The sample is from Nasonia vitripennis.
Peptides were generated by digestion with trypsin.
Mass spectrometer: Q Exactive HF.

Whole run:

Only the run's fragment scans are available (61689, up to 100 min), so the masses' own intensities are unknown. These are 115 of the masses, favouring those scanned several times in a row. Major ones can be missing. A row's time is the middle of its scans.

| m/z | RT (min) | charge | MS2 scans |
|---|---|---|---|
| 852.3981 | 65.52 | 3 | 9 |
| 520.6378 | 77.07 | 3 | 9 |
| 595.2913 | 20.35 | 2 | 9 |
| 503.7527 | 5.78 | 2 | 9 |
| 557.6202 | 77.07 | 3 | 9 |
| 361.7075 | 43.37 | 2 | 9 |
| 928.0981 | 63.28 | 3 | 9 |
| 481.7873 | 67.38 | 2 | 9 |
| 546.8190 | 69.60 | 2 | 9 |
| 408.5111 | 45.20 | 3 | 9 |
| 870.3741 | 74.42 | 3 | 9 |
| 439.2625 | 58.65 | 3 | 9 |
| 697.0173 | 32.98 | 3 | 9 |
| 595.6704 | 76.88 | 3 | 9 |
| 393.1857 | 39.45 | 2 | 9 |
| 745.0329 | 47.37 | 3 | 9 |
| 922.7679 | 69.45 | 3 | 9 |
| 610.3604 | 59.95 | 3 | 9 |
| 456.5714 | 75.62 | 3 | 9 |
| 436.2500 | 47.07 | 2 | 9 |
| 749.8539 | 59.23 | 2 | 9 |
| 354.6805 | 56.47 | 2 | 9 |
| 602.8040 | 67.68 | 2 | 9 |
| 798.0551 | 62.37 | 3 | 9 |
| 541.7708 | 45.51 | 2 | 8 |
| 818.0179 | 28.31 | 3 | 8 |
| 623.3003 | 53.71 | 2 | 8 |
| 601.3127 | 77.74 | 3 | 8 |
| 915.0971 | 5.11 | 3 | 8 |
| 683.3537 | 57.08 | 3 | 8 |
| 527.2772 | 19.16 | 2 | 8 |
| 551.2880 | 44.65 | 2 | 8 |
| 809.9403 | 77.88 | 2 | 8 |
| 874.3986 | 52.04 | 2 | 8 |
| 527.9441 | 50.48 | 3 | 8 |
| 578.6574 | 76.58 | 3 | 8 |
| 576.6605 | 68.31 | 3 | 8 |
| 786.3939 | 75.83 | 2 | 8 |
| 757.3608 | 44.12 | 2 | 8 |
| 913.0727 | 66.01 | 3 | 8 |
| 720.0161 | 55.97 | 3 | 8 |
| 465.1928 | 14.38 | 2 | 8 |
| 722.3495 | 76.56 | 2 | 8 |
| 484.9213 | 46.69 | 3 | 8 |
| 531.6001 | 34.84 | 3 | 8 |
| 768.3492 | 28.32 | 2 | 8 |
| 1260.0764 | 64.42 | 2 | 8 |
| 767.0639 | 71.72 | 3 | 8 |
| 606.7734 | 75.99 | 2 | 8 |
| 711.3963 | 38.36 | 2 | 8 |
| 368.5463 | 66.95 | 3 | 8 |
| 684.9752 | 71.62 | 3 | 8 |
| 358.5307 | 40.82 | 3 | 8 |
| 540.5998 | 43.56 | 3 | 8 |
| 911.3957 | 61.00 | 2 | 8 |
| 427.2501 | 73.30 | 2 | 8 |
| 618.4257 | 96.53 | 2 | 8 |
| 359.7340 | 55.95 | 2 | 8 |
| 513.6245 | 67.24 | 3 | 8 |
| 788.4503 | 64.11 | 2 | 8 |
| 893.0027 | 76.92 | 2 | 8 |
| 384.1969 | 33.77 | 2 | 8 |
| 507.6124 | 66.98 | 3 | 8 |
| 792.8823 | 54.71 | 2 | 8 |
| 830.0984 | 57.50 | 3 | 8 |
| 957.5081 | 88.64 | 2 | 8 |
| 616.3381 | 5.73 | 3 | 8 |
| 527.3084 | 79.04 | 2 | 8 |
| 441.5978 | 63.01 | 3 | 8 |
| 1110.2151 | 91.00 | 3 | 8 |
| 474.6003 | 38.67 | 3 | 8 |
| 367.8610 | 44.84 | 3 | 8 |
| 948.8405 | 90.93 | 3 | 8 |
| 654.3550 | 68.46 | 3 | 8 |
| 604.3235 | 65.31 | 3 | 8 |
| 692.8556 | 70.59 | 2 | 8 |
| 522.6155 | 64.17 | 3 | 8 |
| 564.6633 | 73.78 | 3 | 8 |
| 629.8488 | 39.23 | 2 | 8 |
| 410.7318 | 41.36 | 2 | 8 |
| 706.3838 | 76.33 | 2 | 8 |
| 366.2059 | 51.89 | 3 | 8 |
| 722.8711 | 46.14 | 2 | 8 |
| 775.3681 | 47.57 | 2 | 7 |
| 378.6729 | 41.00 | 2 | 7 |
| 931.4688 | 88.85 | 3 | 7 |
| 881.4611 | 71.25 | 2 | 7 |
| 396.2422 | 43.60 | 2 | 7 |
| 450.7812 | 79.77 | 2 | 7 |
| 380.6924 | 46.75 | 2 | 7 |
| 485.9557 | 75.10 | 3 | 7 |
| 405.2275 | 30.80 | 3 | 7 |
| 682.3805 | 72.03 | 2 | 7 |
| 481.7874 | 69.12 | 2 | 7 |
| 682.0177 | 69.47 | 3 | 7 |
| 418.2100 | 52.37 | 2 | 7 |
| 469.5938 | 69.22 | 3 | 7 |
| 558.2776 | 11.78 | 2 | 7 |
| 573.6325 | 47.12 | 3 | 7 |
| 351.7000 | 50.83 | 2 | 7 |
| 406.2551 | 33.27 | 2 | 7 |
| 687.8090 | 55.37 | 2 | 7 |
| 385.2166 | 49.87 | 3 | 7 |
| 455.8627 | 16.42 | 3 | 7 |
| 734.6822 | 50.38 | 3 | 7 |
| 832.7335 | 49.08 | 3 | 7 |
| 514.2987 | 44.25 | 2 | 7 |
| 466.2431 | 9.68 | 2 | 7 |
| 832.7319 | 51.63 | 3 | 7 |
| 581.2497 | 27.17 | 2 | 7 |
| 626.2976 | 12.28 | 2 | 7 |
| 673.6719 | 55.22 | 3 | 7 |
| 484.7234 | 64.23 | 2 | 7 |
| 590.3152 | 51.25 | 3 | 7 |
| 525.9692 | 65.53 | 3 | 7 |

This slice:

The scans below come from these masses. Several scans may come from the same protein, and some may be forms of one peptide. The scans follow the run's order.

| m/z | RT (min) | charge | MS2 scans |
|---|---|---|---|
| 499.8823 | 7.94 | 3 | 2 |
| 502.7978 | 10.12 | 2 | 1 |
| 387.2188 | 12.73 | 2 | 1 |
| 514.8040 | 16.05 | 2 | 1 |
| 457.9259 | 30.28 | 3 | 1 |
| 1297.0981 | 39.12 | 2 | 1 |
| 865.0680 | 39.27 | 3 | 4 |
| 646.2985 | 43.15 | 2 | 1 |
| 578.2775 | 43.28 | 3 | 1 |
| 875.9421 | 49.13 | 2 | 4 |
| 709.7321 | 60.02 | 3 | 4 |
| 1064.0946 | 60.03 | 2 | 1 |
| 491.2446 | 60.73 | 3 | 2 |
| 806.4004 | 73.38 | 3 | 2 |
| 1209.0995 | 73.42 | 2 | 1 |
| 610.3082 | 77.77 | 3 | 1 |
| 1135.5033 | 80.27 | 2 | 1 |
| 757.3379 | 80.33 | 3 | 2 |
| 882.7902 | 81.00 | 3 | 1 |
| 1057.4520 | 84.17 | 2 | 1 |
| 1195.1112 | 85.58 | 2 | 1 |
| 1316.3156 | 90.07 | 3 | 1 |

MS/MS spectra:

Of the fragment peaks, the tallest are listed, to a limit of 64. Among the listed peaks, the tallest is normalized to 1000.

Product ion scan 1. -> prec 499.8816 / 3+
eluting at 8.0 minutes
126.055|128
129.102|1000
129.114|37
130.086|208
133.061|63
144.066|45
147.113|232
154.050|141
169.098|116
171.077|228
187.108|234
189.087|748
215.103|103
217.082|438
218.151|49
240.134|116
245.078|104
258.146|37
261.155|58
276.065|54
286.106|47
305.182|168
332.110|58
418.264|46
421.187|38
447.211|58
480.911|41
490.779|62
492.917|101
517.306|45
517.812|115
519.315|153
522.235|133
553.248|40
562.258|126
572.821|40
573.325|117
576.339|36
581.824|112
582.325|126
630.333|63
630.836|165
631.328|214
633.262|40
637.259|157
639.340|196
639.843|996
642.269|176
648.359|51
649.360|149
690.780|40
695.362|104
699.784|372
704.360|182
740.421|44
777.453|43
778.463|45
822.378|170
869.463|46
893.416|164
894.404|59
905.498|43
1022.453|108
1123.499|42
Labelled peaks:
y1 +K	147.11
y2 +N	261.16
y3 +C[Carbamidomethyl]	421.19
y4 +T	522.24
y5 +D	637.26
y7 +GK	822.38
y8 +A	893.42
y8(2+)	447.21
y9 +E	1022.45
y10 +T	1123.50
y10(2+)	562.26
y11(2+) +C[Carbamidomethyl]	642.27
y12(2+) +D	699.78
b2 +VD	215.10
y1-H2O	129.10
y1-NH3	130.09
y10-H2O(2+)	553.25
y11-H2O(2+)	633.26
y12-H2O(2+)	690.78
a2	187.11
Top candidate: VDC[Carbamidomethyl]TEAGKDTC[Carbamidomethyl]NK (prob. 0.99)
Protein: Protein disulfide-isomerase (A0A7M7G183)

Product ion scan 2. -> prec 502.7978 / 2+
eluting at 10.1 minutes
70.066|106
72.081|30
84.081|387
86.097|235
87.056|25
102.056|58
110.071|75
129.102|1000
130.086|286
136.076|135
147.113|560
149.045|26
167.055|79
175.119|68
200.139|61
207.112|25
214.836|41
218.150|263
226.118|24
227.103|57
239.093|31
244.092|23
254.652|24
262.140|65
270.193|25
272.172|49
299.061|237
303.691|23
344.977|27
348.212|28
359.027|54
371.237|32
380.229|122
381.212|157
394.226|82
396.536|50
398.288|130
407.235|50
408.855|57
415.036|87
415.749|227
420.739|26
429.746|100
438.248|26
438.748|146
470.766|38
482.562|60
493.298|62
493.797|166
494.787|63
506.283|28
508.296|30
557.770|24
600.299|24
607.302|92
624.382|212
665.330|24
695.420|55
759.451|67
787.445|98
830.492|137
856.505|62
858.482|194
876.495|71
Labelled peaks:
y1 +K	147.11
y2 +A	218.15
y3 +Y	381.21
y5 +PE	607.30
b2 +RL	270.19
b3 +K	398.29
b5 +PE	624.38
b6 +Y	787.45
b6(2+)	394.23
b7 +A	858.48
b7(2+)	429.75
y1-H2O	129.10
y1-NH3	130.09
y2-H2O	200.14
b5-H2O(2+)	303.69
b7-H2O(2+)	420.74
a6	759.45
a7	830.49
precursor-H2O(2+)	493.80
internal-PE	227.10
P immonium	70.07
K-NH3 immonium	84.08
L/I immonium	86.10
E immonium	102.06
Y immonium	136.08
Top candidate: RLKPEYAK (prob. 0.98)
Protein: Protein disulfide-isomerase (A0A7M7G183)

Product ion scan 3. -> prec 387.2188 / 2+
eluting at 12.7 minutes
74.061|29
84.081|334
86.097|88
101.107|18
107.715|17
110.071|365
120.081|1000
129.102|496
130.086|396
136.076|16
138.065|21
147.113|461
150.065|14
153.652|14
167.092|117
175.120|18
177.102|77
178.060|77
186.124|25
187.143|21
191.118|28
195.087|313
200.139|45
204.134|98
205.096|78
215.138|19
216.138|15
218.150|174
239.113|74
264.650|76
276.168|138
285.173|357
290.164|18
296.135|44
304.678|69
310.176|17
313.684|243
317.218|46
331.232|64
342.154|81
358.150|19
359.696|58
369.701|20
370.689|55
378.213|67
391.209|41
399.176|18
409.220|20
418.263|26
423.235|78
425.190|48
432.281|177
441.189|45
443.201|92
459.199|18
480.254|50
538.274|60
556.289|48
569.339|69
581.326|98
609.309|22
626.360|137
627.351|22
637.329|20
Labelled peaks:
y1 +K	147.11
y2 +A	218.15
y3 +I	331.23
y4 +T	432.28
y5 +H	569.34
y5(2+)	285.17
y6 +G	626.36
y6(2+)	313.68
b2 +FG	205.10
b3 +H	342.15
b4 +T	443.20
b5 +I	556.29
y1-H2O	129.10
y1-NH3	130.09
y2-H2O	200.14
y5-H2O(2+)	276.17
y6-H2O(2+)	304.68
b4-H2O	425.19
b5-H2O	538.27
b6-H2O	609.31
a2	177.10
precursor-H2O(2+)	378.21
internal-TI-CO	187.14
internal-TI	215.14
internal-HT	239.11
internal-GHT	296.14
internal-GHTI	409.22
internal-HTIA	423.24
T immonium	74.06
K-NH3 immonium	84.08
L/I immonium	86.10
K immonium	101.11
H immonium	110.07
F immonium	120.08
Top candidate: FGHTIAK (prob. 0.99)
Protein: Protein disulfide-isomerase (A0A7M7G183)
Probably mixed in: GHYTIGK [z=2] - b2 195.09, y2 204.13, y3 317.22, b3 358.15, y4 418.26, b4 459.20, y5 581.33

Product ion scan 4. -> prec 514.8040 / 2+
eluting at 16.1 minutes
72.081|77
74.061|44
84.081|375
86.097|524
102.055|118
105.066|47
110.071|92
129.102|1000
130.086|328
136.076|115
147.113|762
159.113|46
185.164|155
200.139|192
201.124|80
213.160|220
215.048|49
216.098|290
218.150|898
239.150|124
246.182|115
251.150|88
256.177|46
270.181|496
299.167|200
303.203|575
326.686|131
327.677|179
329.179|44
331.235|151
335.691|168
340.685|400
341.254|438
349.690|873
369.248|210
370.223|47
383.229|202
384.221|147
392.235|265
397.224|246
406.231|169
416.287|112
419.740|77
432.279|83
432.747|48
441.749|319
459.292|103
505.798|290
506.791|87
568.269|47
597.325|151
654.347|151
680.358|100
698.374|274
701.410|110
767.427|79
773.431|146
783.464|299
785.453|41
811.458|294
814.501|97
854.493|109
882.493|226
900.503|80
Compared with scan 3, the neutral mass is about 255.17 Da heavier. Shared peaks include scan 3's y1, y2, y3 and y4. Moved by the same mass: that scan's b3 to 597.33 (b5 here), b4 to 698.37 (b6 here), b5 to 811.46 (b7 here).
Labelled peaks:
y1 +K	147.11
y2 +A	218.15
y3 +I	331.24
y4 +T	432.28
y7 +FGH	773.43
b2 +VR	256.18
b5 +FGH	597.33
b5(2+)	299.17
b6 +T	698.37
b6(2+)	349.69
b7 +I	811.46
b7(2+)	406.23
b8 +A	882.49
b8(2+)	441.75
y1-H2O	129.10
y1-NH3	130.09
y2-H2O	200.14
y2-NH3	201.12
b2-NH3	239.15
b6-H2O	680.36
b6-H2O(2+)	340.69
b7-H2O(2+)	397.22
b8-H2O(2+)	432.75
a7	783.46
a8	854.49
precursor-H2O(2+)	505.80
V immonium	72.08
T immonium	74.06
K-NH3 immonium	84.08
L/I immonium	86.10
H immonium	110.07
Top candidate: VRFGHTIAK (prob. 0.99)
Protein: Protein disulfide-isomerase (A0A7M7G183)

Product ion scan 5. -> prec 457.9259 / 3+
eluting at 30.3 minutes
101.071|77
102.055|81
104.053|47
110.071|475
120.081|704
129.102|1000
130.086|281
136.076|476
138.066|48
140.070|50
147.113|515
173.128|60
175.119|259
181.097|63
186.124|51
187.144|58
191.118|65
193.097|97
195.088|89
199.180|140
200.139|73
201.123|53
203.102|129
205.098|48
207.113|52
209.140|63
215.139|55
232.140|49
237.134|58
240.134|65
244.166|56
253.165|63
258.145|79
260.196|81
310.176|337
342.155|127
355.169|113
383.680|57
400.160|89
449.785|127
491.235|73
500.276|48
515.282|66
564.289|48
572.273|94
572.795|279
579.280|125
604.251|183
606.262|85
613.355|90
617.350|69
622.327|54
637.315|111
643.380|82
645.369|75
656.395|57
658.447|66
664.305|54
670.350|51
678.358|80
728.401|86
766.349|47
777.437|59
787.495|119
Against scan 3, this peptide measures about 598.33 Da heavier. The peaks in common include scan 3's b2, b3 and y1.
Labelled peaks:
y1 +K	147.11
y5	617.35
b2 +FG	205.10
b3 +H	342.16
y1-H2O	129.10
y1-NH3	130.09
y2-H2O	258.15
E immonium	102.06
H immonium	110.07
F immonium	120.08
Top candidate: FGHTIAKEVLEK (prob. 0.90)
Protein: Protein disulfide-isomerase (A0A7M7G183)

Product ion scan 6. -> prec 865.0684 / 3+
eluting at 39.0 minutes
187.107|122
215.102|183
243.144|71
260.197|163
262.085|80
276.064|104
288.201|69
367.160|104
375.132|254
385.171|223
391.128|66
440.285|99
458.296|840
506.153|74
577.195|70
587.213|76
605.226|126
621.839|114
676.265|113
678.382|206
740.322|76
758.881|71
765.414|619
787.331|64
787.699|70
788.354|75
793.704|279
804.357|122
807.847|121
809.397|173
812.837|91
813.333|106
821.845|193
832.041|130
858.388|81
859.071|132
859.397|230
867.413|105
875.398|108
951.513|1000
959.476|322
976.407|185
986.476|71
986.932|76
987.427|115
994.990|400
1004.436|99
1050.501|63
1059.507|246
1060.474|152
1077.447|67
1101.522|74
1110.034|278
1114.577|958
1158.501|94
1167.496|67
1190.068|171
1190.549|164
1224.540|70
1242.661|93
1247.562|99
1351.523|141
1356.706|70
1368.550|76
Against scan 1, the neutral mass is about 1095.56 Da heavier. Shared peaks include that scan's b2. Shifted by that mass, divided by the ion's charge: scan 1's y1 to 1242.66 (y11 here), y2 to 1356.71 (y12 here), y8(2+) to 994.99 (y18(2+) here), y10(2+) to 1110.03 (y20(2+) here), y11(2+) to 1190.07 (y21(2+) here).
Labelled peaks:
y2 +LK	260.20
y4 +PT	458.30
y6 +GY	678.38
y7 +S	765.41
y9 +SV	951.51
y10 +Y	1114.58
y11 +K	1242.66
y11(2+)	621.84
y12 +N	1356.71
y13(2+) +C[Carbamidomethyl]	758.88
y14(2+) +T	809.40
y17(2+) +GKD	959.48
y18(2+) +A	994.99
y19(2+) +E	1059.51
y20(2+) +T	1110.03
y21(2+) +C[Carbamidomethyl]	1190.07
y21(3+)	793.70
y22(2+) +D	1247.56
y22(3+)	832.04
b2 +VD	215.10
b3 +C[Carbamidomethyl]	375.13
b5 +TE	605.23
b6 +A	676.27
b9 +GKD	976.41
b10 +T	1077.45
b12 +C[Carbamidomethyl]N	1351.52
b13(2+) +K	740.32
b14(2+) +Y	821.85
b18(2+)	986.93
b21(2+) +YPT	1167.50
y4-H2O	440.29
y15-NH3(2+)	858.39
y18-NH3(2+)	986.48
y19-H2O(2+)	1050.50
y20-NH3(2+)	1101.52
b5-H2O	587.21
b14-H2O(2+)	812.84
b14-NH3(2+)	813.33
b21-H2O(2+)	1158.50
a2	187.11
precursor-H2O(3+)	859.07
precursor-NH3(3+)	859.40
internal-NK	243.14
internal-C[Carbamidomethyl]T	262.09
internal-DC[Carbamidomethyl]	276.06
internal-C[Carbamidomethyl]TE	391.13
internal-DC[Carbamidomethyl]TE	506.15
b18(2+) iso1	987.43
Top candidate: VDC[Carbamidomethyl]TEAGKDTC[Carbamidomethyl]NKYSVSGYPTLK (prob. 0.99)
Protein: Protein disulfide-isomerase (A0A7M7G183)

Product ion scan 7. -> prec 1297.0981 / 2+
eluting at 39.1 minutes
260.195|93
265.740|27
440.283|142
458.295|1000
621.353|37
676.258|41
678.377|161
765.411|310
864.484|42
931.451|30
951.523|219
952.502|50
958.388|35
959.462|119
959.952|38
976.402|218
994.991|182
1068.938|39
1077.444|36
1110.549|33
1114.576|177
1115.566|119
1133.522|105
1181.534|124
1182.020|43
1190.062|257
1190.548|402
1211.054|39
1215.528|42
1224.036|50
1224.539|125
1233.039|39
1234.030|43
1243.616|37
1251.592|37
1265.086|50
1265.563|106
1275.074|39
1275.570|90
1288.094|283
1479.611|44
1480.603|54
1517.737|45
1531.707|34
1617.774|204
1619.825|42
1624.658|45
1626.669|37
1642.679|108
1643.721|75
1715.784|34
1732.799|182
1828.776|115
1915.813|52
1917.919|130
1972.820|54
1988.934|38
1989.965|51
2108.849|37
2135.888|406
Same neutral mass as scan 6, in a different charge state and at about the same time. Shared peaks include scan 6's y4, y6, y7, y9, y10, y17(2+), y18(2+) and y21(2+).
Labelled peaks:
y2 +LK	260.20
y4 +PT	458.30
y5 +Y	621.35
y6 +G	678.38
y7 +S	765.41
y8 +V	864.48
y9 +S	951.52
y10 +Y	1114.58
y14	1617.77
y15 +D	1732.80
y17 +GK	1917.92
y17(2+)	959.46
y18 +A	1988.93
y18(2+)	994.99
y21(2+) +C[Carbamidomethyl]TE	1190.06
b6	676.26
b9 +GKD	976.40
b10 +T	1077.44
b13 +C[Carbamidomethyl]NK	1479.61
b14 +Y	1642.68
b16 +SV	1828.78
b17 +S	1915.81
b18 +G	1972.82
b19 +Y	2135.89
b22(2+) +PTL	1224.04
y4-H2O	440.28
y15-NH3	1715.78
y21-NH3(2+)	1181.53
b9-H2O	958.39
b14-H2O	1624.66
b22-NH3(2+)	1215.53
precursor-H2O(2+)	1288.09
b22(2+) iso1	1224.54
b13 iso1	1480.60
Top candidate: VDC[Carbamidomethyl]TEAGKDTC[Carbamidomethyl]NKYSVSGYPTLK (prob. 0.99)
Protein: Protein disulfide-isomerase (A0A7M7G183)

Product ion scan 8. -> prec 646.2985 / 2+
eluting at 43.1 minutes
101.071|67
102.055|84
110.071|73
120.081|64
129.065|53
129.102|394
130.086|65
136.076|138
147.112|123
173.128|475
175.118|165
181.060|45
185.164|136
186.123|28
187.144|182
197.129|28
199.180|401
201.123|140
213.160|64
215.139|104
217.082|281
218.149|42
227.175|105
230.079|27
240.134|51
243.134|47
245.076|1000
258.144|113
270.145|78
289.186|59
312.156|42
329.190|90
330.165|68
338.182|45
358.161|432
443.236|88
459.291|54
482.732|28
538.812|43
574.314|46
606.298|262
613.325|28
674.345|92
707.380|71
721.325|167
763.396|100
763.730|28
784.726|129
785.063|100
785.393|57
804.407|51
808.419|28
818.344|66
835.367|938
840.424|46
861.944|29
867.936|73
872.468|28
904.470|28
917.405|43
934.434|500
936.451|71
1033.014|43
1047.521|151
Labelled peaks:
y1 +R	175.12
y3 +GP	329.19
y4 +N	443.24
y5 +Y	606.30
y6 +D	721.33
y7 +N	835.37
y8 +V	934.43
y9 +L	1047.52
b2 +DE	245.08
b3 +L	358.16
y7-NH3	818.34
y8-NH3	917.41
a2	217.08
a3	330.17
internal-LV-CO	185.16
internal-LV	213.16
internal-EL-CO	215.14
internal-ND	230.08
internal-EL	243.13
E immonium	102.06
Y immonium	136.08
Top candidate: DELVNDYNGPR (prob. 0.99)
Protein: Protein disulfide-isomerase (A0A7M7G183)

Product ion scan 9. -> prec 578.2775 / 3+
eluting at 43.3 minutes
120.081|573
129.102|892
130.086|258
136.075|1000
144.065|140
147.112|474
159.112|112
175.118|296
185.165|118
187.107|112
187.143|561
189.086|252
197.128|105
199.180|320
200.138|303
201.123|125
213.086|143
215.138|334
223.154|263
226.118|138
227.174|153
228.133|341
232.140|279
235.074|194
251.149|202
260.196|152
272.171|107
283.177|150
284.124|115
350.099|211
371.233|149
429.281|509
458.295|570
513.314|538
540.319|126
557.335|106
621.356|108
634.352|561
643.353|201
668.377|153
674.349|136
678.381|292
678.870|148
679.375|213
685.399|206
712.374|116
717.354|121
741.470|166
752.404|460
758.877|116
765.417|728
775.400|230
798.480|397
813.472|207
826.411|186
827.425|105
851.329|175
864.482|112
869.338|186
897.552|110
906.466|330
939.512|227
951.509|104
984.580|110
Relative to scan 7, the neutral mass is about 860.37 Da lighter. Recurring here: that scan's y2, y4, y5, y6, y7, y8 and y9.
Labelled peaks:
y1 +K	147.11
y2 +L	260.20
y4 +PT	458.30
y5 +Y	621.36
y6 +G	678.38
y7 +S	765.42
y8 +V	864.48
y9 +S	951.51
y12(2+) +NKY	678.87
y13(2+) +C[Carbamidomethyl]	758.88
b7	869.34
y1-H2O	129.10
y1-NH3	130.09
b7-H2O	851.33
a2	189.09
Y immonium	136.08
y12(2+) iso1	679.38
Top candidate: DTC[Carbamidomethyl]NKYSVSGYPTLK (prob. 0.99)
Protein: Protein disulfide-isomerase (A0A7M7G183)

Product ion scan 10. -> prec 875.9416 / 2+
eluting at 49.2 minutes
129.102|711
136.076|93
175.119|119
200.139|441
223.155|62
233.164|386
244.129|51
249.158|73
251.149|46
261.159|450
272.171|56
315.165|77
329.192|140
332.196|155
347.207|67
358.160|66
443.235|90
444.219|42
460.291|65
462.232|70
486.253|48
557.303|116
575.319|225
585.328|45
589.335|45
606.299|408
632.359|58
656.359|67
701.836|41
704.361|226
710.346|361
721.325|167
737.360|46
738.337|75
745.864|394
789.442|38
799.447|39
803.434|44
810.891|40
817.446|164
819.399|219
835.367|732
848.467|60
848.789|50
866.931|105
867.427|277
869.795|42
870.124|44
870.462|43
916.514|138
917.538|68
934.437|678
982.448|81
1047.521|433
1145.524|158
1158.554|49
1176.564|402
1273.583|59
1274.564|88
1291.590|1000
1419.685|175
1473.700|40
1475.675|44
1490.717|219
Relative to scan 8, this peptide measures about 459.29 Da heavier. The peaks in common include scan 8's y1, y3, y4, y5, y6, y7, y8 and y9. Moved by the same mass: scan 8's b2 to 704.36 (b6 here), b3 to 817.45 (b7 here).
Labelled peaks:
y1 +R	175.12
y2 +P	272.17
y3 +G	329.19
y4 +N	443.24
y5 +Y	606.30
y6 +D	721.33
y7 +N	835.37
y8 +V	934.44
y9 +L	1047.52
y10 +E	1176.56
y11 +D	1291.59
y12 +K	1419.69
y12(2+)	710.35
y13 +A	1490.72
y13(2+)	745.86
y14(2+) +F	819.40
b2 +IF	261.16
b3 +A	332.20
b4 +K	460.29
b5 +D	575.32
b6 +E	704.36
b7 +L	817.45
b8 +V	916.51
y10-H2O	1158.55
y11-H2O	1273.58
y11-NH3	1274.56
y12-NH3(2+)	701.84
y13-NH3	1473.70
y14-NH3(2+)	810.89
b5-H2O	557.30
a2	233.16
precursor-H2O(2+)	866.93
precursor-NH3(2+)	867.43
internal-AK	200.14
internal-KD	244.13
internal-AKD	315.17
internal-FAK	347.21
internal-DEL	358.16
internal-FAKD	462.23
internal-KDEL	486.25
Y immonium	136.08
Top candidate: IFAKDELVNDYNGPR (prob. 0.99)
Protein: Protein disulfide-isomerase (A0A7M7G183)

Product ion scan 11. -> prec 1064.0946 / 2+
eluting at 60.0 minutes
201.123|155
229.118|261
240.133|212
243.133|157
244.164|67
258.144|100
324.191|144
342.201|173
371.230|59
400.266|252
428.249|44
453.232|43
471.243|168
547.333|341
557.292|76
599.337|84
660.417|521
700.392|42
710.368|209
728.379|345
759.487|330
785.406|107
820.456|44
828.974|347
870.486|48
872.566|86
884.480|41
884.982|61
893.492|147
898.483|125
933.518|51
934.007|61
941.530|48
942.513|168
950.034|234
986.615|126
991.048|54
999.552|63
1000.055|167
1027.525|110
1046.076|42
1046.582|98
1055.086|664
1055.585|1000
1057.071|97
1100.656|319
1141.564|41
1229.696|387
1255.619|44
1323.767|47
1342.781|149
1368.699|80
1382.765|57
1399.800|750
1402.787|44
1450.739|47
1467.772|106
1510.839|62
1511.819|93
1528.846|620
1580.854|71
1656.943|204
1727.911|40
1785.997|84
Labelled peaks:
y2 +PK	244.16
y3 +R	400.27
y4 +F	547.33
y5 +I	660.42
y6 +V	759.49
y7 +I	872.57
y8 +N	986.62
y9 +N	1100.66
y10 +E	1229.70
y11 +L	1342.78
y12 +G	1399.80
y13 +E	1528.85
y14 +K	1656.94
y14(2+)	828.97
y15 +E	1786.00
y15(2+)	893.49
y16(2+) +L	950.03
b2 +EV	229.12
b3 +L	342.20
b4 +E	471.24
b5 +K	599.34
b6 +E	728.38
b7 +G	785.41
b8 +L	898.48
b9 +E	1027.53
b10 +N	1141.56
b11 +N	1255.62
b12 +I	1368.70
b13 +V	1467.77
b14 +I	1580.85
b15 +F	1727.91
b16(2+) +R	942.51
b17(2+) +P	991.05
y12-NH3	1382.77
y13-H2O	1510.84
y13-NH3	1511.82
y14-NH3(2+)	820.46
y15-H2O(2+)	884.48
y15-NH3(2+)	884.98
y16-NH3(2+)	941.53
b3-H2O	324.19
b4-H2O	453.23
b6-H2O	710.37
b13-NH3	1450.74
b16-H2O(2+)	933.52
b16-NH3(2+)	934.01
a2	201.12
a8	870.49
precursor-H2O(2+)	1055.09
precursor-NH3(2+)	1055.59
internal-EK-H2O	240.13
internal-LE	243.13
internal-EK	258.14
internal-LEK	371.23
internal-KEGL	428.25
Top candidate: EVLEKEGLENNIVIFRPK (prob. 0.99)
Protein: Protein disulfide-isomerase (A0A7M7G183)

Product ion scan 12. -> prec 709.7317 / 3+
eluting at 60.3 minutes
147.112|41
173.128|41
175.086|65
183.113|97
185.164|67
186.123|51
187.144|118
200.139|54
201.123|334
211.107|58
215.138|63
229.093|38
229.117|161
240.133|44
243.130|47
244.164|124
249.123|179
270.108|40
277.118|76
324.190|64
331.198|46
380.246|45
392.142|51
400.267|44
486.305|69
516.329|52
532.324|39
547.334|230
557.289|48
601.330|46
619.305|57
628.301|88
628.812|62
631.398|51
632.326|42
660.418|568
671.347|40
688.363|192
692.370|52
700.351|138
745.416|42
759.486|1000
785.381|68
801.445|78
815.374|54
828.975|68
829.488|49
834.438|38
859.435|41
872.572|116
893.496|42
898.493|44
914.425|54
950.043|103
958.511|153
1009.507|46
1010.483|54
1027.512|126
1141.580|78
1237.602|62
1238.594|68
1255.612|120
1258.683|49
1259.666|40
The same neutral mass as scan 11, in a different charge state and at about the same time. Recurring here: that scan's y3, y4, y5, y6, y7, y14(2+), y15(2+) and y16(2+).
Labelled peaks:
y1 +K	147.11
y2 +P	244.16
y3 +R	400.27
y4 +F	547.33
y5 +I	660.42
y6 +V	759.49
y6(2+)	380.25
y7 +I	872.57
y14(2+)	828.98
y15(2+) +E	893.50
y16(2+) +L	950.04
b2 +EV	229.12
b8	898.49
b10 +EN	1141.58
b11 +N	1255.61
b11(2+)	628.30
b2-H2O	211.11
b3-H2O	324.19
b9-H2O	1009.51
b11-H2O	1237.60
b11-NH3	1238.59
b11-H2O(2+)	619.31
a2	201.12
internal-NN	229.09
internal-VIFR	516.33
Top candidate: EVLEKEGLENNIVIFRPK (prob. 0.99)
Protein: Protein disulfide-isomerase (A0A7M7G183)

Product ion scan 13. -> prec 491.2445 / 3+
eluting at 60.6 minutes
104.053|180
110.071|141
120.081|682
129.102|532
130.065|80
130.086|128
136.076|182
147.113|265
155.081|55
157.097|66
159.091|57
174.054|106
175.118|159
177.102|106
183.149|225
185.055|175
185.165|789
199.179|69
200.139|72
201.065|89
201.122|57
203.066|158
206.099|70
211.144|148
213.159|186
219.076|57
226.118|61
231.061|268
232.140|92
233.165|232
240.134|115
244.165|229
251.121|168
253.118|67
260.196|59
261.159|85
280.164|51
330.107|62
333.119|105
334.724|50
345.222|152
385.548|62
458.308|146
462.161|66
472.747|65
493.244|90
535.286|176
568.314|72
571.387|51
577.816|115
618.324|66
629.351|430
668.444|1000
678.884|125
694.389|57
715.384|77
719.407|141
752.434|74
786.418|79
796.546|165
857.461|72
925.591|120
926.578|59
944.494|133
Labelled peaks:
y1 +K	147.11
y5	568.31
y6 +F	715.38
y7 +A	786.42
y8 +A	857.46
y9 +S	944.49
y9(2+)	472.75
y11(2+) +PL	577.82
y11(3+)	385.55
b2 +DD	231.06
y1-H2O	129.10
y1-NH3	130.09
y2-H2O	200.14
y2-NH3	201.12
a2	203.07
H immonium	110.07
F immonium	120.08
Top candidate: DDSPLSAAFHNVAK (prob. 0.99)
Protein: Protein disulfide-isomerase (A0A7M7G183)

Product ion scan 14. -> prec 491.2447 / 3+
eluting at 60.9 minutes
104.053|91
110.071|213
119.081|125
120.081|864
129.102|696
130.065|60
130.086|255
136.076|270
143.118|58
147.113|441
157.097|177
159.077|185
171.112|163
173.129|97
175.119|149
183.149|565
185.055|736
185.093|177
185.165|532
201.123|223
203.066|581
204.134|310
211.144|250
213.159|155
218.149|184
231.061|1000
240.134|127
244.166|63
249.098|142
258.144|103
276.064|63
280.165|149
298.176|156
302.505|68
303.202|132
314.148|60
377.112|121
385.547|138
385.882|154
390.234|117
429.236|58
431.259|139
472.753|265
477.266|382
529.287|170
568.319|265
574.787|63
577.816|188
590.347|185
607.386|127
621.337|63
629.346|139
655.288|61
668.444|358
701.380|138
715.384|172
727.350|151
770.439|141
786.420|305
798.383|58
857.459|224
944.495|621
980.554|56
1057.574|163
Same precursor as scan 13 and at about the same time. Shared peaks include that scan's y5, y6, y7, y8, y9, y9(2+), y11(2+) and y11(3+).
Labelled peaks:
y1 +K	147.11
y2 +A	218.15
y4 +NV	431.26
y5 +H	568.32
y6 +F	715.38
y7 +A	786.42
y8 +A	857.46
y8(2+)	429.24
y9 +S	944.50
y9(2+)	472.75
y10 +L	1057.57
y10(2+)	529.29
y11(2+) +P	577.82
y11(3+)	385.55
y12(2+) +S	621.34
b2 +DD	231.06
y1-H2O	129.10
y1-NH3	130.09
y2-NH3	201.12
a2	203.07
internal-VA-CO	143.12
internal-SP-CO	157.10
internal-SA	159.08
internal-VA	171.11
internal-PL-CO	183.15
internal-SP	185.09
internal-PL	211.14
internal-SPL-H2O	280.17
internal-SPL	298.18
H immonium	110.07
F immonium	120.08
y11(3+) iso1	385.88
Top candidate: DDSPLSAAFHNVAK (prob. 0.99)
Protein: Protein disulfide-isomerase (A0A7M7G183)

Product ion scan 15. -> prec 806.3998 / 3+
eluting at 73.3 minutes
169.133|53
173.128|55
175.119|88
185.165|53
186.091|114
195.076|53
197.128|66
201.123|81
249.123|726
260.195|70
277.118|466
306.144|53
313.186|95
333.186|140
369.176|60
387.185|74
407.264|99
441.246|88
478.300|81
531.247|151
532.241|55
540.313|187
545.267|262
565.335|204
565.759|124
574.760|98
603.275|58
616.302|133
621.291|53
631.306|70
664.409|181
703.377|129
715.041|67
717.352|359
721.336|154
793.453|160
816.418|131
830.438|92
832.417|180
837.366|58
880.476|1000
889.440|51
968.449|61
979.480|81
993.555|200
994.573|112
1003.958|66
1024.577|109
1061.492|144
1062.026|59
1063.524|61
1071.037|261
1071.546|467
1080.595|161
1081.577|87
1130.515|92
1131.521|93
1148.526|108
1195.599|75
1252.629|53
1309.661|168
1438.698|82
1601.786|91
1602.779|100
Labelled peaks:
y2 +IK	260.20
y3 +F	407.26
y4 +A	478.30
y5 +S	565.34
y6 +V	664.41
y7 +E	793.45
y8 +S	880.48
y9 +I	993.56
y10 +S	1080.60
y11 +D	1195.60
y12 +G	1252.63
y13 +G	1309.66
y14 +E	1438.70
y15 +Y	1601.79
y20(2+)	1071.04
b2 +FE	277.12
b6	717.35
b7 +V	816.42
b8 +Y	979.48
y20-H2O(2+)	1062.03
b10-NH3	1148.53
b10-NH3(2+)	574.76
b11-NH3(2+)	603.28
a2	249.12
internal-SI-CO	173.13
internal-SI	201.12
internal-SAF	306.14
internal-PSK	313.19
internal-EVSA	387.19
internal-PSKQ	441.25
internal-PSKQV	540.31
internal-PSKQVY	703.38
y20(2+) iso1	1071.55
y15 iso1	1602.78
Top candidate: FEPSKQVYEGGDSISEVSAFIK (prob. 0.99)
Protein: Protein disulfide-isomerase (A0A7M7G183)

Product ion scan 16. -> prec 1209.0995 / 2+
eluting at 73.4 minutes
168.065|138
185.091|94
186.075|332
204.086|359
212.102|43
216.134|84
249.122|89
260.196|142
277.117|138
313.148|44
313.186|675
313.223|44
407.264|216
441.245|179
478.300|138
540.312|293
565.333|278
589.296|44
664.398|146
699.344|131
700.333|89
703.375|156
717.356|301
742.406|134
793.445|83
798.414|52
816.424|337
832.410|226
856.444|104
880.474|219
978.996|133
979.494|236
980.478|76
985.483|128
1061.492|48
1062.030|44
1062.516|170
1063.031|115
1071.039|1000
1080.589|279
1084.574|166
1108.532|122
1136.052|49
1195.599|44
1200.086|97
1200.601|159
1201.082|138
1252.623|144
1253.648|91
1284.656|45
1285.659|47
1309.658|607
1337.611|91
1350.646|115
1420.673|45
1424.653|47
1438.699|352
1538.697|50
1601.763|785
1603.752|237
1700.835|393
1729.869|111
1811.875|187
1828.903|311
Same neutral mass as scan 15, at another charge and at about the same time. Recurring here: scan 15's y6, y7, y8, y10, y13, y14, y15 and y20(2+).
Labelled peaks:
y2 +IK	260.20
y3 +F	407.26
y4 +A	478.30
y5 +S	565.33
y6 +V	664.40
y7 +E	793.45
y8 +S	880.47
y10 +SI	1080.59
y13 +GGD	1309.66
y14 +E	1438.70
y15 +Y	1601.76
y16 +V	1700.84
y17 +Q	1828.90
y18(2+) +K	979.00
y20(2+) +PS	1071.04
b2 +FE	277.12
b5 +PSK	589.30
b6 +Q	717.36
b7 +V	816.42
b8 +Y	979.49
b9 +E	1108.53
b21(2+)	1136.05
y17-NH3	1811.88
y20-H2O(2+)	1062.03
y20-NH3(2+)	1062.52
b6-H2O	699.34
b6-NH3	700.33
b7-H2O	798.41
a2	249.12
precursor-H2O(2+)	1200.09
internal-PS	185.09
internal-SK	216.13
internal-PSK	313.19
internal-PSKQ	441.25
internal-PSKQV	540.31
internal-PSKQVY	703.38
Top candidate: FEPSKQVYEGGDSISEVSAFIK (prob. 0.99)
Protein: Protein disulfide-isomerase (A0A7M7G183)

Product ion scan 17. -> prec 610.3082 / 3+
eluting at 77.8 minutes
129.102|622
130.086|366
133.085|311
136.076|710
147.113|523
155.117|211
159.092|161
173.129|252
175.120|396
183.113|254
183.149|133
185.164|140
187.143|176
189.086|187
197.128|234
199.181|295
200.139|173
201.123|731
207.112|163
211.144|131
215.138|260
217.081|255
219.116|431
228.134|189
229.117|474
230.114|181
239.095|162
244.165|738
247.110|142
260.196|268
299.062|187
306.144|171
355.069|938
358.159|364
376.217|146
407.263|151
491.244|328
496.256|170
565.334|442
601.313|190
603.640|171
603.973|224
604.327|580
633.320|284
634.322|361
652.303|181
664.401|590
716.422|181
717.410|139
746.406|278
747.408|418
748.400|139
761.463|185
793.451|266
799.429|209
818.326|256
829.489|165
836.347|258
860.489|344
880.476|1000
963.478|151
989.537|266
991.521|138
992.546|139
Relative to scan 15, the neutral mass is about 588.27 Da lighter. Recurring here: scan 15's y2, y3, y5, y6, y7 and y8.
Labelled peaks:
y1 +K	147.11
y2 +I	260.20
y3 +F	407.26
y5 +SA	565.33
y6 +V	664.40
y7 +E	793.45
y8 +S	880.48
b2 +QV	228.13
b8	836.35
y1-H2O	129.10
y1-NH3	130.09
b8-H2O	818.33
a2	200.14
internal-SAF	306.14
Y immonium	136.08
Top candidate: QVYEGGDSISEVSAFIK (prob. 0.90)
Protein: Protein disulfide-isomerase (A0A7M7G183)

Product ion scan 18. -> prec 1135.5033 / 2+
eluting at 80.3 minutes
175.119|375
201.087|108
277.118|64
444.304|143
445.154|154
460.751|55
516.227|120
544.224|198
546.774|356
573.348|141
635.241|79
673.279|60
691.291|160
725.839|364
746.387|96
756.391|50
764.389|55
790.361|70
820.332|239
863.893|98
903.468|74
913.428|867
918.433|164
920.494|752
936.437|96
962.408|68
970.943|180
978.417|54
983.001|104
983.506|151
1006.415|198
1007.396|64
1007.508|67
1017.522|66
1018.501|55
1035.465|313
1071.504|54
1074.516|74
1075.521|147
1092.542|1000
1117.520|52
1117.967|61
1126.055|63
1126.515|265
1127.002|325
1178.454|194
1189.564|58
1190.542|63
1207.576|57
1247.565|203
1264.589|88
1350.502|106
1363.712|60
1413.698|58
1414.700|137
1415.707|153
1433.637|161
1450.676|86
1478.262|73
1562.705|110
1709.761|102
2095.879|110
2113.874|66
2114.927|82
Labelled peaks:
y1 +R	175.12
y3 +LR	444.30
y4 +E	573.35
y7 +FAE	920.49
y9 +GD	1092.54
y9(2+)	546.77
y10 +D	1207.58
y11 +G	1264.59
y12 +W	1450.68
y12(2+)	725.84
y13(2+) +E	790.36
y14(2+) +F	863.89
y15(2+) +V	913.43
y16(2+) +D	970.94
y17(2+) +E	1035.47
b2 +AE	201.09
b4 +ED	445.15
b5 +V	544.22
b6 +F	691.29
b7 +E	820.33
b8 +W	1006.42
b10 +GD	1178.45
b12 +GD	1350.50
b18	2095.88
y6-NH3	756.39
y7-NH3	903.47
y8-NH3	1018.50
y9-NH3	1075.52
y10-H2O	1189.56
y10-NH3	1190.54
y11-NH3	1247.57
y12-NH3	1433.64
y14-NH3	1709.76
b6-H2O	673.28
a5	516.23
a8	978.42
internal-FE	277.12
Top candidate: AEEDVFEWGDGDFAEELRR (prob. 0.99)
Protein: Protein disulfide-isomerase (A0A7M7G183)

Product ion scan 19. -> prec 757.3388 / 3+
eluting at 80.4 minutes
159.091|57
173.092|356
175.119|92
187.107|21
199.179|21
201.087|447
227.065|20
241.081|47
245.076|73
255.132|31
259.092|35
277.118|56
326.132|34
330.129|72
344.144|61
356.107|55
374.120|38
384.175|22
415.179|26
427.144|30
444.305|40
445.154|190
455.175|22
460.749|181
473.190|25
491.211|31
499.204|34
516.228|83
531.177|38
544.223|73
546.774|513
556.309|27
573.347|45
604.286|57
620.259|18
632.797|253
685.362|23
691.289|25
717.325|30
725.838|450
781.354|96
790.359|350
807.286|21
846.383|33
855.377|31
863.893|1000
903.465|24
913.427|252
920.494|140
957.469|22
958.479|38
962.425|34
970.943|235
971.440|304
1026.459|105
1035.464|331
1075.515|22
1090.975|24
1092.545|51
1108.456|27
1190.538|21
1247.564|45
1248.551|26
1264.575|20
Same neutral mass as scan 18, at another charge and at about the same time. Shared peaks include scan 18's y9(2+), y11, y12(2+), y13(2+), y14(2+), y15(2+), y16(2+) and y17(2+).
Labelled peaks:
y1 +R	175.12
y3 +LR	444.31
y4 +E	573.35
y7 +FAE	920.49
y7(2+)	460.75
y9 +GD	1092.55
y9(2+)	546.77
y10(2+) +D	604.29
y11 +G	1264.58
y11(2+)	632.80
y12(2+) +W	725.84
y13(2+) +E	790.36
y14(2+) +F	863.89
y15(2+) +V	913.43
y16(2+) +D	970.94
y17(2+) +E	1035.46
b2 +AE	201.09
b3 +E	330.13
b4 +D	445.15
b5 +V	544.22
b6 +F	691.29
y5-NH3	685.36
y7-NH3	903.47
y9-NH3	1075.52
y10-NH3	1190.54
y11-NH3	1247.56
y12-NH3(2+)	717.33
y13-H2O(2+)	781.35
y14-NH3(2+)	855.38
y16-NH3(2+)	962.43
y17-H2O(2+)	1026.46
y18-H2O(2+)	1090.98
b4-H2O	427.14
a2	173.09
a5	516.23
internal-ED-H2O	227.07
internal-EE-H2O	241.08
internal-ED	245.08
internal-EE	259.09
internal-FE	277.12
internal-EDV-H2O	326.13
internal-EDV	344.14
internal-EED-H2O	356.11
internal-EED	374.12
internal-EEDV	473.19
internal-EDVF	491.21
W immonium	159.09
y16(2+) iso1	971.44
Top candidate: AEEDVFEWGDGDFAEELRR (prob. 0.99)
Protein: Protein disulfide-isomerase (A0A7M7G183)

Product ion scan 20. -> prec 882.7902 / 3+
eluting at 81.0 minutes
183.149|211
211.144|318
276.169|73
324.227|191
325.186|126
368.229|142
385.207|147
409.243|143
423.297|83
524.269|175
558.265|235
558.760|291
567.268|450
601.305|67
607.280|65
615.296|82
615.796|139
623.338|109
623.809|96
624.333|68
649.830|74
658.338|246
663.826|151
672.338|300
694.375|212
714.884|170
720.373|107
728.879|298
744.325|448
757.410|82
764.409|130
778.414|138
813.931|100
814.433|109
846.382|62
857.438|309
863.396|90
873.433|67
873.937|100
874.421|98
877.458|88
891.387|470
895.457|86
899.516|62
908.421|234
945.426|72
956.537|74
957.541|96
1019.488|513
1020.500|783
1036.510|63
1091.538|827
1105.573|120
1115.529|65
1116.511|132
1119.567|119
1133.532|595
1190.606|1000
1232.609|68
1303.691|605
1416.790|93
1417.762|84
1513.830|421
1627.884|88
Labelled peaks:
y3 +YVK	409.24
y4 +D	524.27
y5 +V	623.34
y6 +A	694.38
y7 +Y	857.44
y8 +Y	1020.50
y9 +A	1091.54
y10 +V	1190.61
y11 +I	1303.69
y13 +PL	1513.83
y13(2+)	757.41
y14(2+) +N	814.43
b5	558.27
b7 +GE	744.33
b8 +F	891.39
b9 +K	1019.49
b10 +N	1133.53
b10(2+)	567.27
b11(2+) +P	615.80
b12(2+) +L	672.34
b13(2+) +I	728.88
b14(2+) +V	778.41
b15(2+) +A	813.93
b16(2+) +Y	895.46
b20(2+)	1119.57
b10-H2O	1115.53
b10-NH3	1116.51
b10-NH3(2+)	558.76
b11-NH3(2+)	607.28
b12-NH3(2+)	663.83
b13-NH3(2+)	720.37
a8	863.40
internal-PL-CO	183.15
internal-PL	211.14
internal-FK	276.17
internal-PLI	324.23
internal-NPL	325.19
internal-PLIV	423.30
Top candidate: TRDNAGEFKNPLIVAYYAVDYVK (prob. 0.99)
Protein: Protein disulfide-isomerase (A0A7M7G183)

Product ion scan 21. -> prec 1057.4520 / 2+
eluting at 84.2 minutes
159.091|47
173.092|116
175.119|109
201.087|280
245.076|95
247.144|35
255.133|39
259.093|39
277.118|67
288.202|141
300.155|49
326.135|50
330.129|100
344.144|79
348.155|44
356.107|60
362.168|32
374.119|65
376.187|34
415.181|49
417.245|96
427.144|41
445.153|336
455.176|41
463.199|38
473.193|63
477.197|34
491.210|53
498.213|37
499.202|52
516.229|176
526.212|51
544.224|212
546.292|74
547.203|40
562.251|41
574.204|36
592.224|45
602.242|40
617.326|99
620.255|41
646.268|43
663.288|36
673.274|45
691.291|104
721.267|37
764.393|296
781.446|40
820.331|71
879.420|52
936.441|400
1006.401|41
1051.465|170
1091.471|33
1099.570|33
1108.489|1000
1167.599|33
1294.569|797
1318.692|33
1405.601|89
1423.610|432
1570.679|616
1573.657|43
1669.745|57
Compared with scan 18, the neutral mass is about 156.10 Da lighter. The peaks in common include that scan's b2, b4, b5, b6, b7 and y1. Shifted by that mass: scan 18's y3 to 288.20 (y2 here), y4 to 417.25 (y3 here), y7 to 764.39 (y6 here), y9 to 936.44 (y8 here), y10 to 1051.47 (y9 here).
Labelled peaks:
y1 +R	175.12
y2 +L	288.20
y3 +E	417.25
y4 +E	546.29
y5 +A	617.33
y6 +F	764.39
y7 +D	879.42
y8 +G	936.44
y9 +D	1051.47
y10 +G	1108.49
y11 +W	1294.57
y12 +E	1423.61
y13 +F	1570.68
y14 +V	1669.75
b2 +AE	201.09
b3 +E	330.13
b4 +D	445.15
b5 +V	544.22
b6 +F	691.29
b7 +E	820.33
y10-NH3	1091.47
y12-H2O	1405.60
b4-H2O	427.14
b5-H2O	526.21
a2	173.09
a5	516.23
internal-ED	245.08
internal-VF	247.14
internal-EE	259.09
internal-FE	277.12
internal-EDV-H2O	326.14
internal-EDV	344.14
internal-FAE	348.16
internal-EED-H2O	356.11
internal-DVF	362.17
internal-EED	374.12
internal-VFE	376.19
internal-FEW	463.20
internal-FAEE	477.20
internal-EDVF	491.21
W immonium	159.09
Top candidate: AEEDVFEWGDGDFAEELR (prob. 0.99)
Protein: Protein disulfide-isomerase (A0A7M7G183)

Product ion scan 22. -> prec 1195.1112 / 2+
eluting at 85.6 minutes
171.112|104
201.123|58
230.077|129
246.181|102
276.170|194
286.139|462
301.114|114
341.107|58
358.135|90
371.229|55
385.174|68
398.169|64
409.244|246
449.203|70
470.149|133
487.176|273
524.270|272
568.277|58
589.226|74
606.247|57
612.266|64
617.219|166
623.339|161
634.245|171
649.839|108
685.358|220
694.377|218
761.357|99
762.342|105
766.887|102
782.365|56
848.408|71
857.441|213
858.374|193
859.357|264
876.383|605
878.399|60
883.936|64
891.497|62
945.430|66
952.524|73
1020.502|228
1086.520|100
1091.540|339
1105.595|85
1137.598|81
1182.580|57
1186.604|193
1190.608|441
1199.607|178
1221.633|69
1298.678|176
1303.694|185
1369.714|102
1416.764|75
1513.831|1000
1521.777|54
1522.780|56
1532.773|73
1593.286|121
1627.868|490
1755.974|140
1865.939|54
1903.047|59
Against scan 20, this peptide measures about 257.14 Da lighter. The peaks in common include that scan's y5, y6, y7, y8, y9, y10, y11 and y13. Moved by the same mass, divided by the ion's charge: that scan's b7 to 487.18 (b5 here), b8 to 634.25 (b6 here), b9 to 762.34 (b7 here), b10 to 876.38 (b8 here), b14(2+) to 649.84 (b12(2+) here).
Labelled peaks:
y2 +VK	246.18
y3 +Y	409.24
y4 +D	524.27
y5 +V	623.34
y6 +A	694.38
y7 +Y	857.44
y8 +Y	1020.50
y9 +A	1091.54
y10 +V	1190.61
y11 +I	1303.69
y12 +L	1416.76
y13 +P	1513.83
y14 +N	1627.87
y15 +K	1755.97
y16 +F	1903.05
y20(2+)	1137.60
b2 +DN	230.08
b3 +A	301.11
b4 +G	358.14
b5 +E	487.18
b6 +F	634.25
b7 +K	762.34
b8 +N	876.38
b10 +PL	1086.52
b11 +I	1199.61
b12 +V	1298.68
b12(2+)	649.84
b13 +A	1369.71
b13(2+)	685.36
b14 +Y	1532.77
b14(2+)	766.89
b16(2+) +YA	883.94
b17 +V	1865.94
b4-NH3	341.11
b5-NH3	470.15
b6-NH3	617.22
b8-H2O	858.37
b8-NH3	859.36
b11-NH3	1182.58
a6	606.25
precursor-NH3(2+)	1186.60
internal-VA	171.11
internal-FK	276.17
internal-AVD	286.14
internal-AYY	398.17
internal-YAVD	449.20
Top candidate: DNAGEFKNPLIVAYYAVDYVK (prob. 0.99)
Protein: Protein disulfide-isomerase (A0A7M7G183)

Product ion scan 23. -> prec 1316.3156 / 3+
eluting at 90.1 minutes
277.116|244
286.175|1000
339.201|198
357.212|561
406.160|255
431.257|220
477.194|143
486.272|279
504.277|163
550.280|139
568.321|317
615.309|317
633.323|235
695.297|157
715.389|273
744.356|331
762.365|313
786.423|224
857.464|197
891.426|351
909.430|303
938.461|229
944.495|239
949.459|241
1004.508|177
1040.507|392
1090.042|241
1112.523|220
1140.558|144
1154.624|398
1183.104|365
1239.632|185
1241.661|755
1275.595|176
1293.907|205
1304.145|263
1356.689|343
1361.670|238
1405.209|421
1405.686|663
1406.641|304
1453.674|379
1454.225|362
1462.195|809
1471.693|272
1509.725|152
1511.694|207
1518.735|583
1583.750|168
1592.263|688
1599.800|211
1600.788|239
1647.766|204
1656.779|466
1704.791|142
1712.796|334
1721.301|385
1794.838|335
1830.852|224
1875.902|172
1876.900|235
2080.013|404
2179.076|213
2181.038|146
Labelled peaks:
y4	431.26
y5 +H	568.32
y6 +F	715.39
y7 +A	786.42
y8 +A	857.46
y9 +S	944.50
y11 +PL	1154.62
y12 +S	1241.66
y13 +D	1356.69
y14 +D	1471.69
y15 +K	1599.80
y17 +FE	1875.90
y17(2+)	938.46
y19 +GF	2080.01
y19(2+)	1040.51
y20 +V	2179.08
y20(2+)	1090.04
y22(2+) +SV	1183.10
y23(2+) +I	1239.63
y24(2+) +E	1304.15
y25(2+) +D	1361.67
y26(2+) +S	1405.21
y27(2+) +N	1462.20
y28(2+) +L	1518.74
y29(2+) +F	1592.26
y30(2+) +E	1656.78
y31(2+) +E	1721.30
y32(2+) +F	1794.84
b3 +TLA	286.18
b4 +A	357.21
b5 +F	504.28
b6 +E	633.32
b7 +E	762.37
b8 +F	909.43
y27-NH3(2+)	1453.67
y28-H2O(2+)	1509.73
y29-NH3(2+)	1583.75
y31-NH3(2+)	1712.80
b4-H2O	339.20
b5-H2O	486.27
b6-H2O	615.31
b7-H2O	744.36
b8-H2O	891.43
b9-H2O	1004.51
internal-FE	277.12
internal-FEE	406.16
internal-AFEE	477.19
y17 iso1	1876.90
Top candidate: TLAAFEEFLNSDEISVVGFFEKDDSPLSAAFHNVAK at M+2 (prob. 0.99)
Protein: Protein disulfide-isomerase (A0A7M7G183)

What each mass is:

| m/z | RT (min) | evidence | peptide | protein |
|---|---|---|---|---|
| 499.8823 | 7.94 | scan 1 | VDC[Carbamidomethyl]TEAGKDTC[Carbamidomethyl]NK | Protein disulfide-isomerase (A0A7M7G183) |
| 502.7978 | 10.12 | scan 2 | RLKPEYAK | Protein disulfide-isomerase (A0A7M7G183) |
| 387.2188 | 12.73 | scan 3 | FGHTIAK | Protein disulfide-isomerase (A0A7M7G183) |
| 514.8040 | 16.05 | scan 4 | VRFGHTIAK | Protein disulfide-isomerase (A0A7M7G183) |
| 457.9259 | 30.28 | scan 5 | FGHTIAKEVLEK | Protein disulfide-isomerase (A0A7M7G183) |
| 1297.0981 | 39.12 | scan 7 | VDC[Carbamidomethyl]TEAGKDTC[Carbamidomethyl]NKYSVSGYPTLK | Protein disulfide-isomerase (A0A7M7G183) |
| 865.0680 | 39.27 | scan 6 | VDC[Carbamidomethyl]TEAGKDTC[Carbamidomethyl]NKYSVSGYPTLK | Protein disulfide-isomerase (A0A7M7G183) |
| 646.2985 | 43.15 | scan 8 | DELVNDYNGPR | Protein disulfide-isomerase (A0A7M7G183) |
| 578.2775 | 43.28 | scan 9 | DTC[Carbamidomethyl]NKYSVSGYPTLK | Protein disulfide-isomerase (A0A7M7G183) |
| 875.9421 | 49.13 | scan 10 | IFAKDELVNDYNGPR | Protein disulfide-isomerase (A0A7M7G183) |
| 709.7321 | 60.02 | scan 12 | EVLEKEGLENNIVIFRPK | Protein disulfide-isomerase (A0A7M7G183) |
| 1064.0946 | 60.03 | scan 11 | EVLEKEGLENNIVIFRPK | Protein disulfide-isomerase (A0A7M7G183) |
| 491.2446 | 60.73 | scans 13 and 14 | DDSPLSAAFHNVAK | Protein disulfide-isomerase (A0A7M7G183) |
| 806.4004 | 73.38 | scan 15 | FEPSKQVYEGGDSISEVSAFIK | Protein disulfide-isomerase (A0A7M7G183) |
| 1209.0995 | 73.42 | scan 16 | FEPSKQVYEGGDSISEVSAFIK | Protein disulfide-isomerase (A0A7M7G183) |
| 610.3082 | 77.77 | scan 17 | QVYEGGDSISEVSAFIK | Protein disulfide-isomerase (A0A7M7G183) |
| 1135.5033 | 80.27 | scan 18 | AEEDVFEWGDGDFAEELRR | Protein disulfide-isomerase (A0A7M7G183) |
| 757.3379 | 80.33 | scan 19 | AEEDVFEWGDGDFAEELRR | Protein disulfide-isomerase (A0A7M7G183) |
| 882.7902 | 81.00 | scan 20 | TRDNAGEFKNPLIVAYYAVDYVK | Protein disulfide-isomerase (A0A7M7G183) |
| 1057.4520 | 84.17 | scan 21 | AEEDVFEWGDGDFAEELR | Protein disulfide-isomerase (A0A7M7G183) |
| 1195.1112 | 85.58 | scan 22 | DNAGEFKNPLIVAYYAVDYVK | Protein disulfide-isomerase (A0A7M7G183) |
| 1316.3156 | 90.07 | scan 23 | TLAAFEEFLNSDEISVVGFFEKDDSPLSAAFHNVAK at M+2 | Protein disulfide-isomerase (A0A7M7G183) |

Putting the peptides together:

- Scans 1, 2, 3, 4, 5, 6, 7, 8, 9, 10, 11, 12, 13, 14, 15, 16, 17, 18, 19, 20, 21, 22 and 23: 18 peptides of Protein disulfide-isomerase (A0A7M7G183). These scans cover residues 22-40, 58-65, 82-119, 141-176, 182-208, 214-235 and 246-268 of its 498 residues.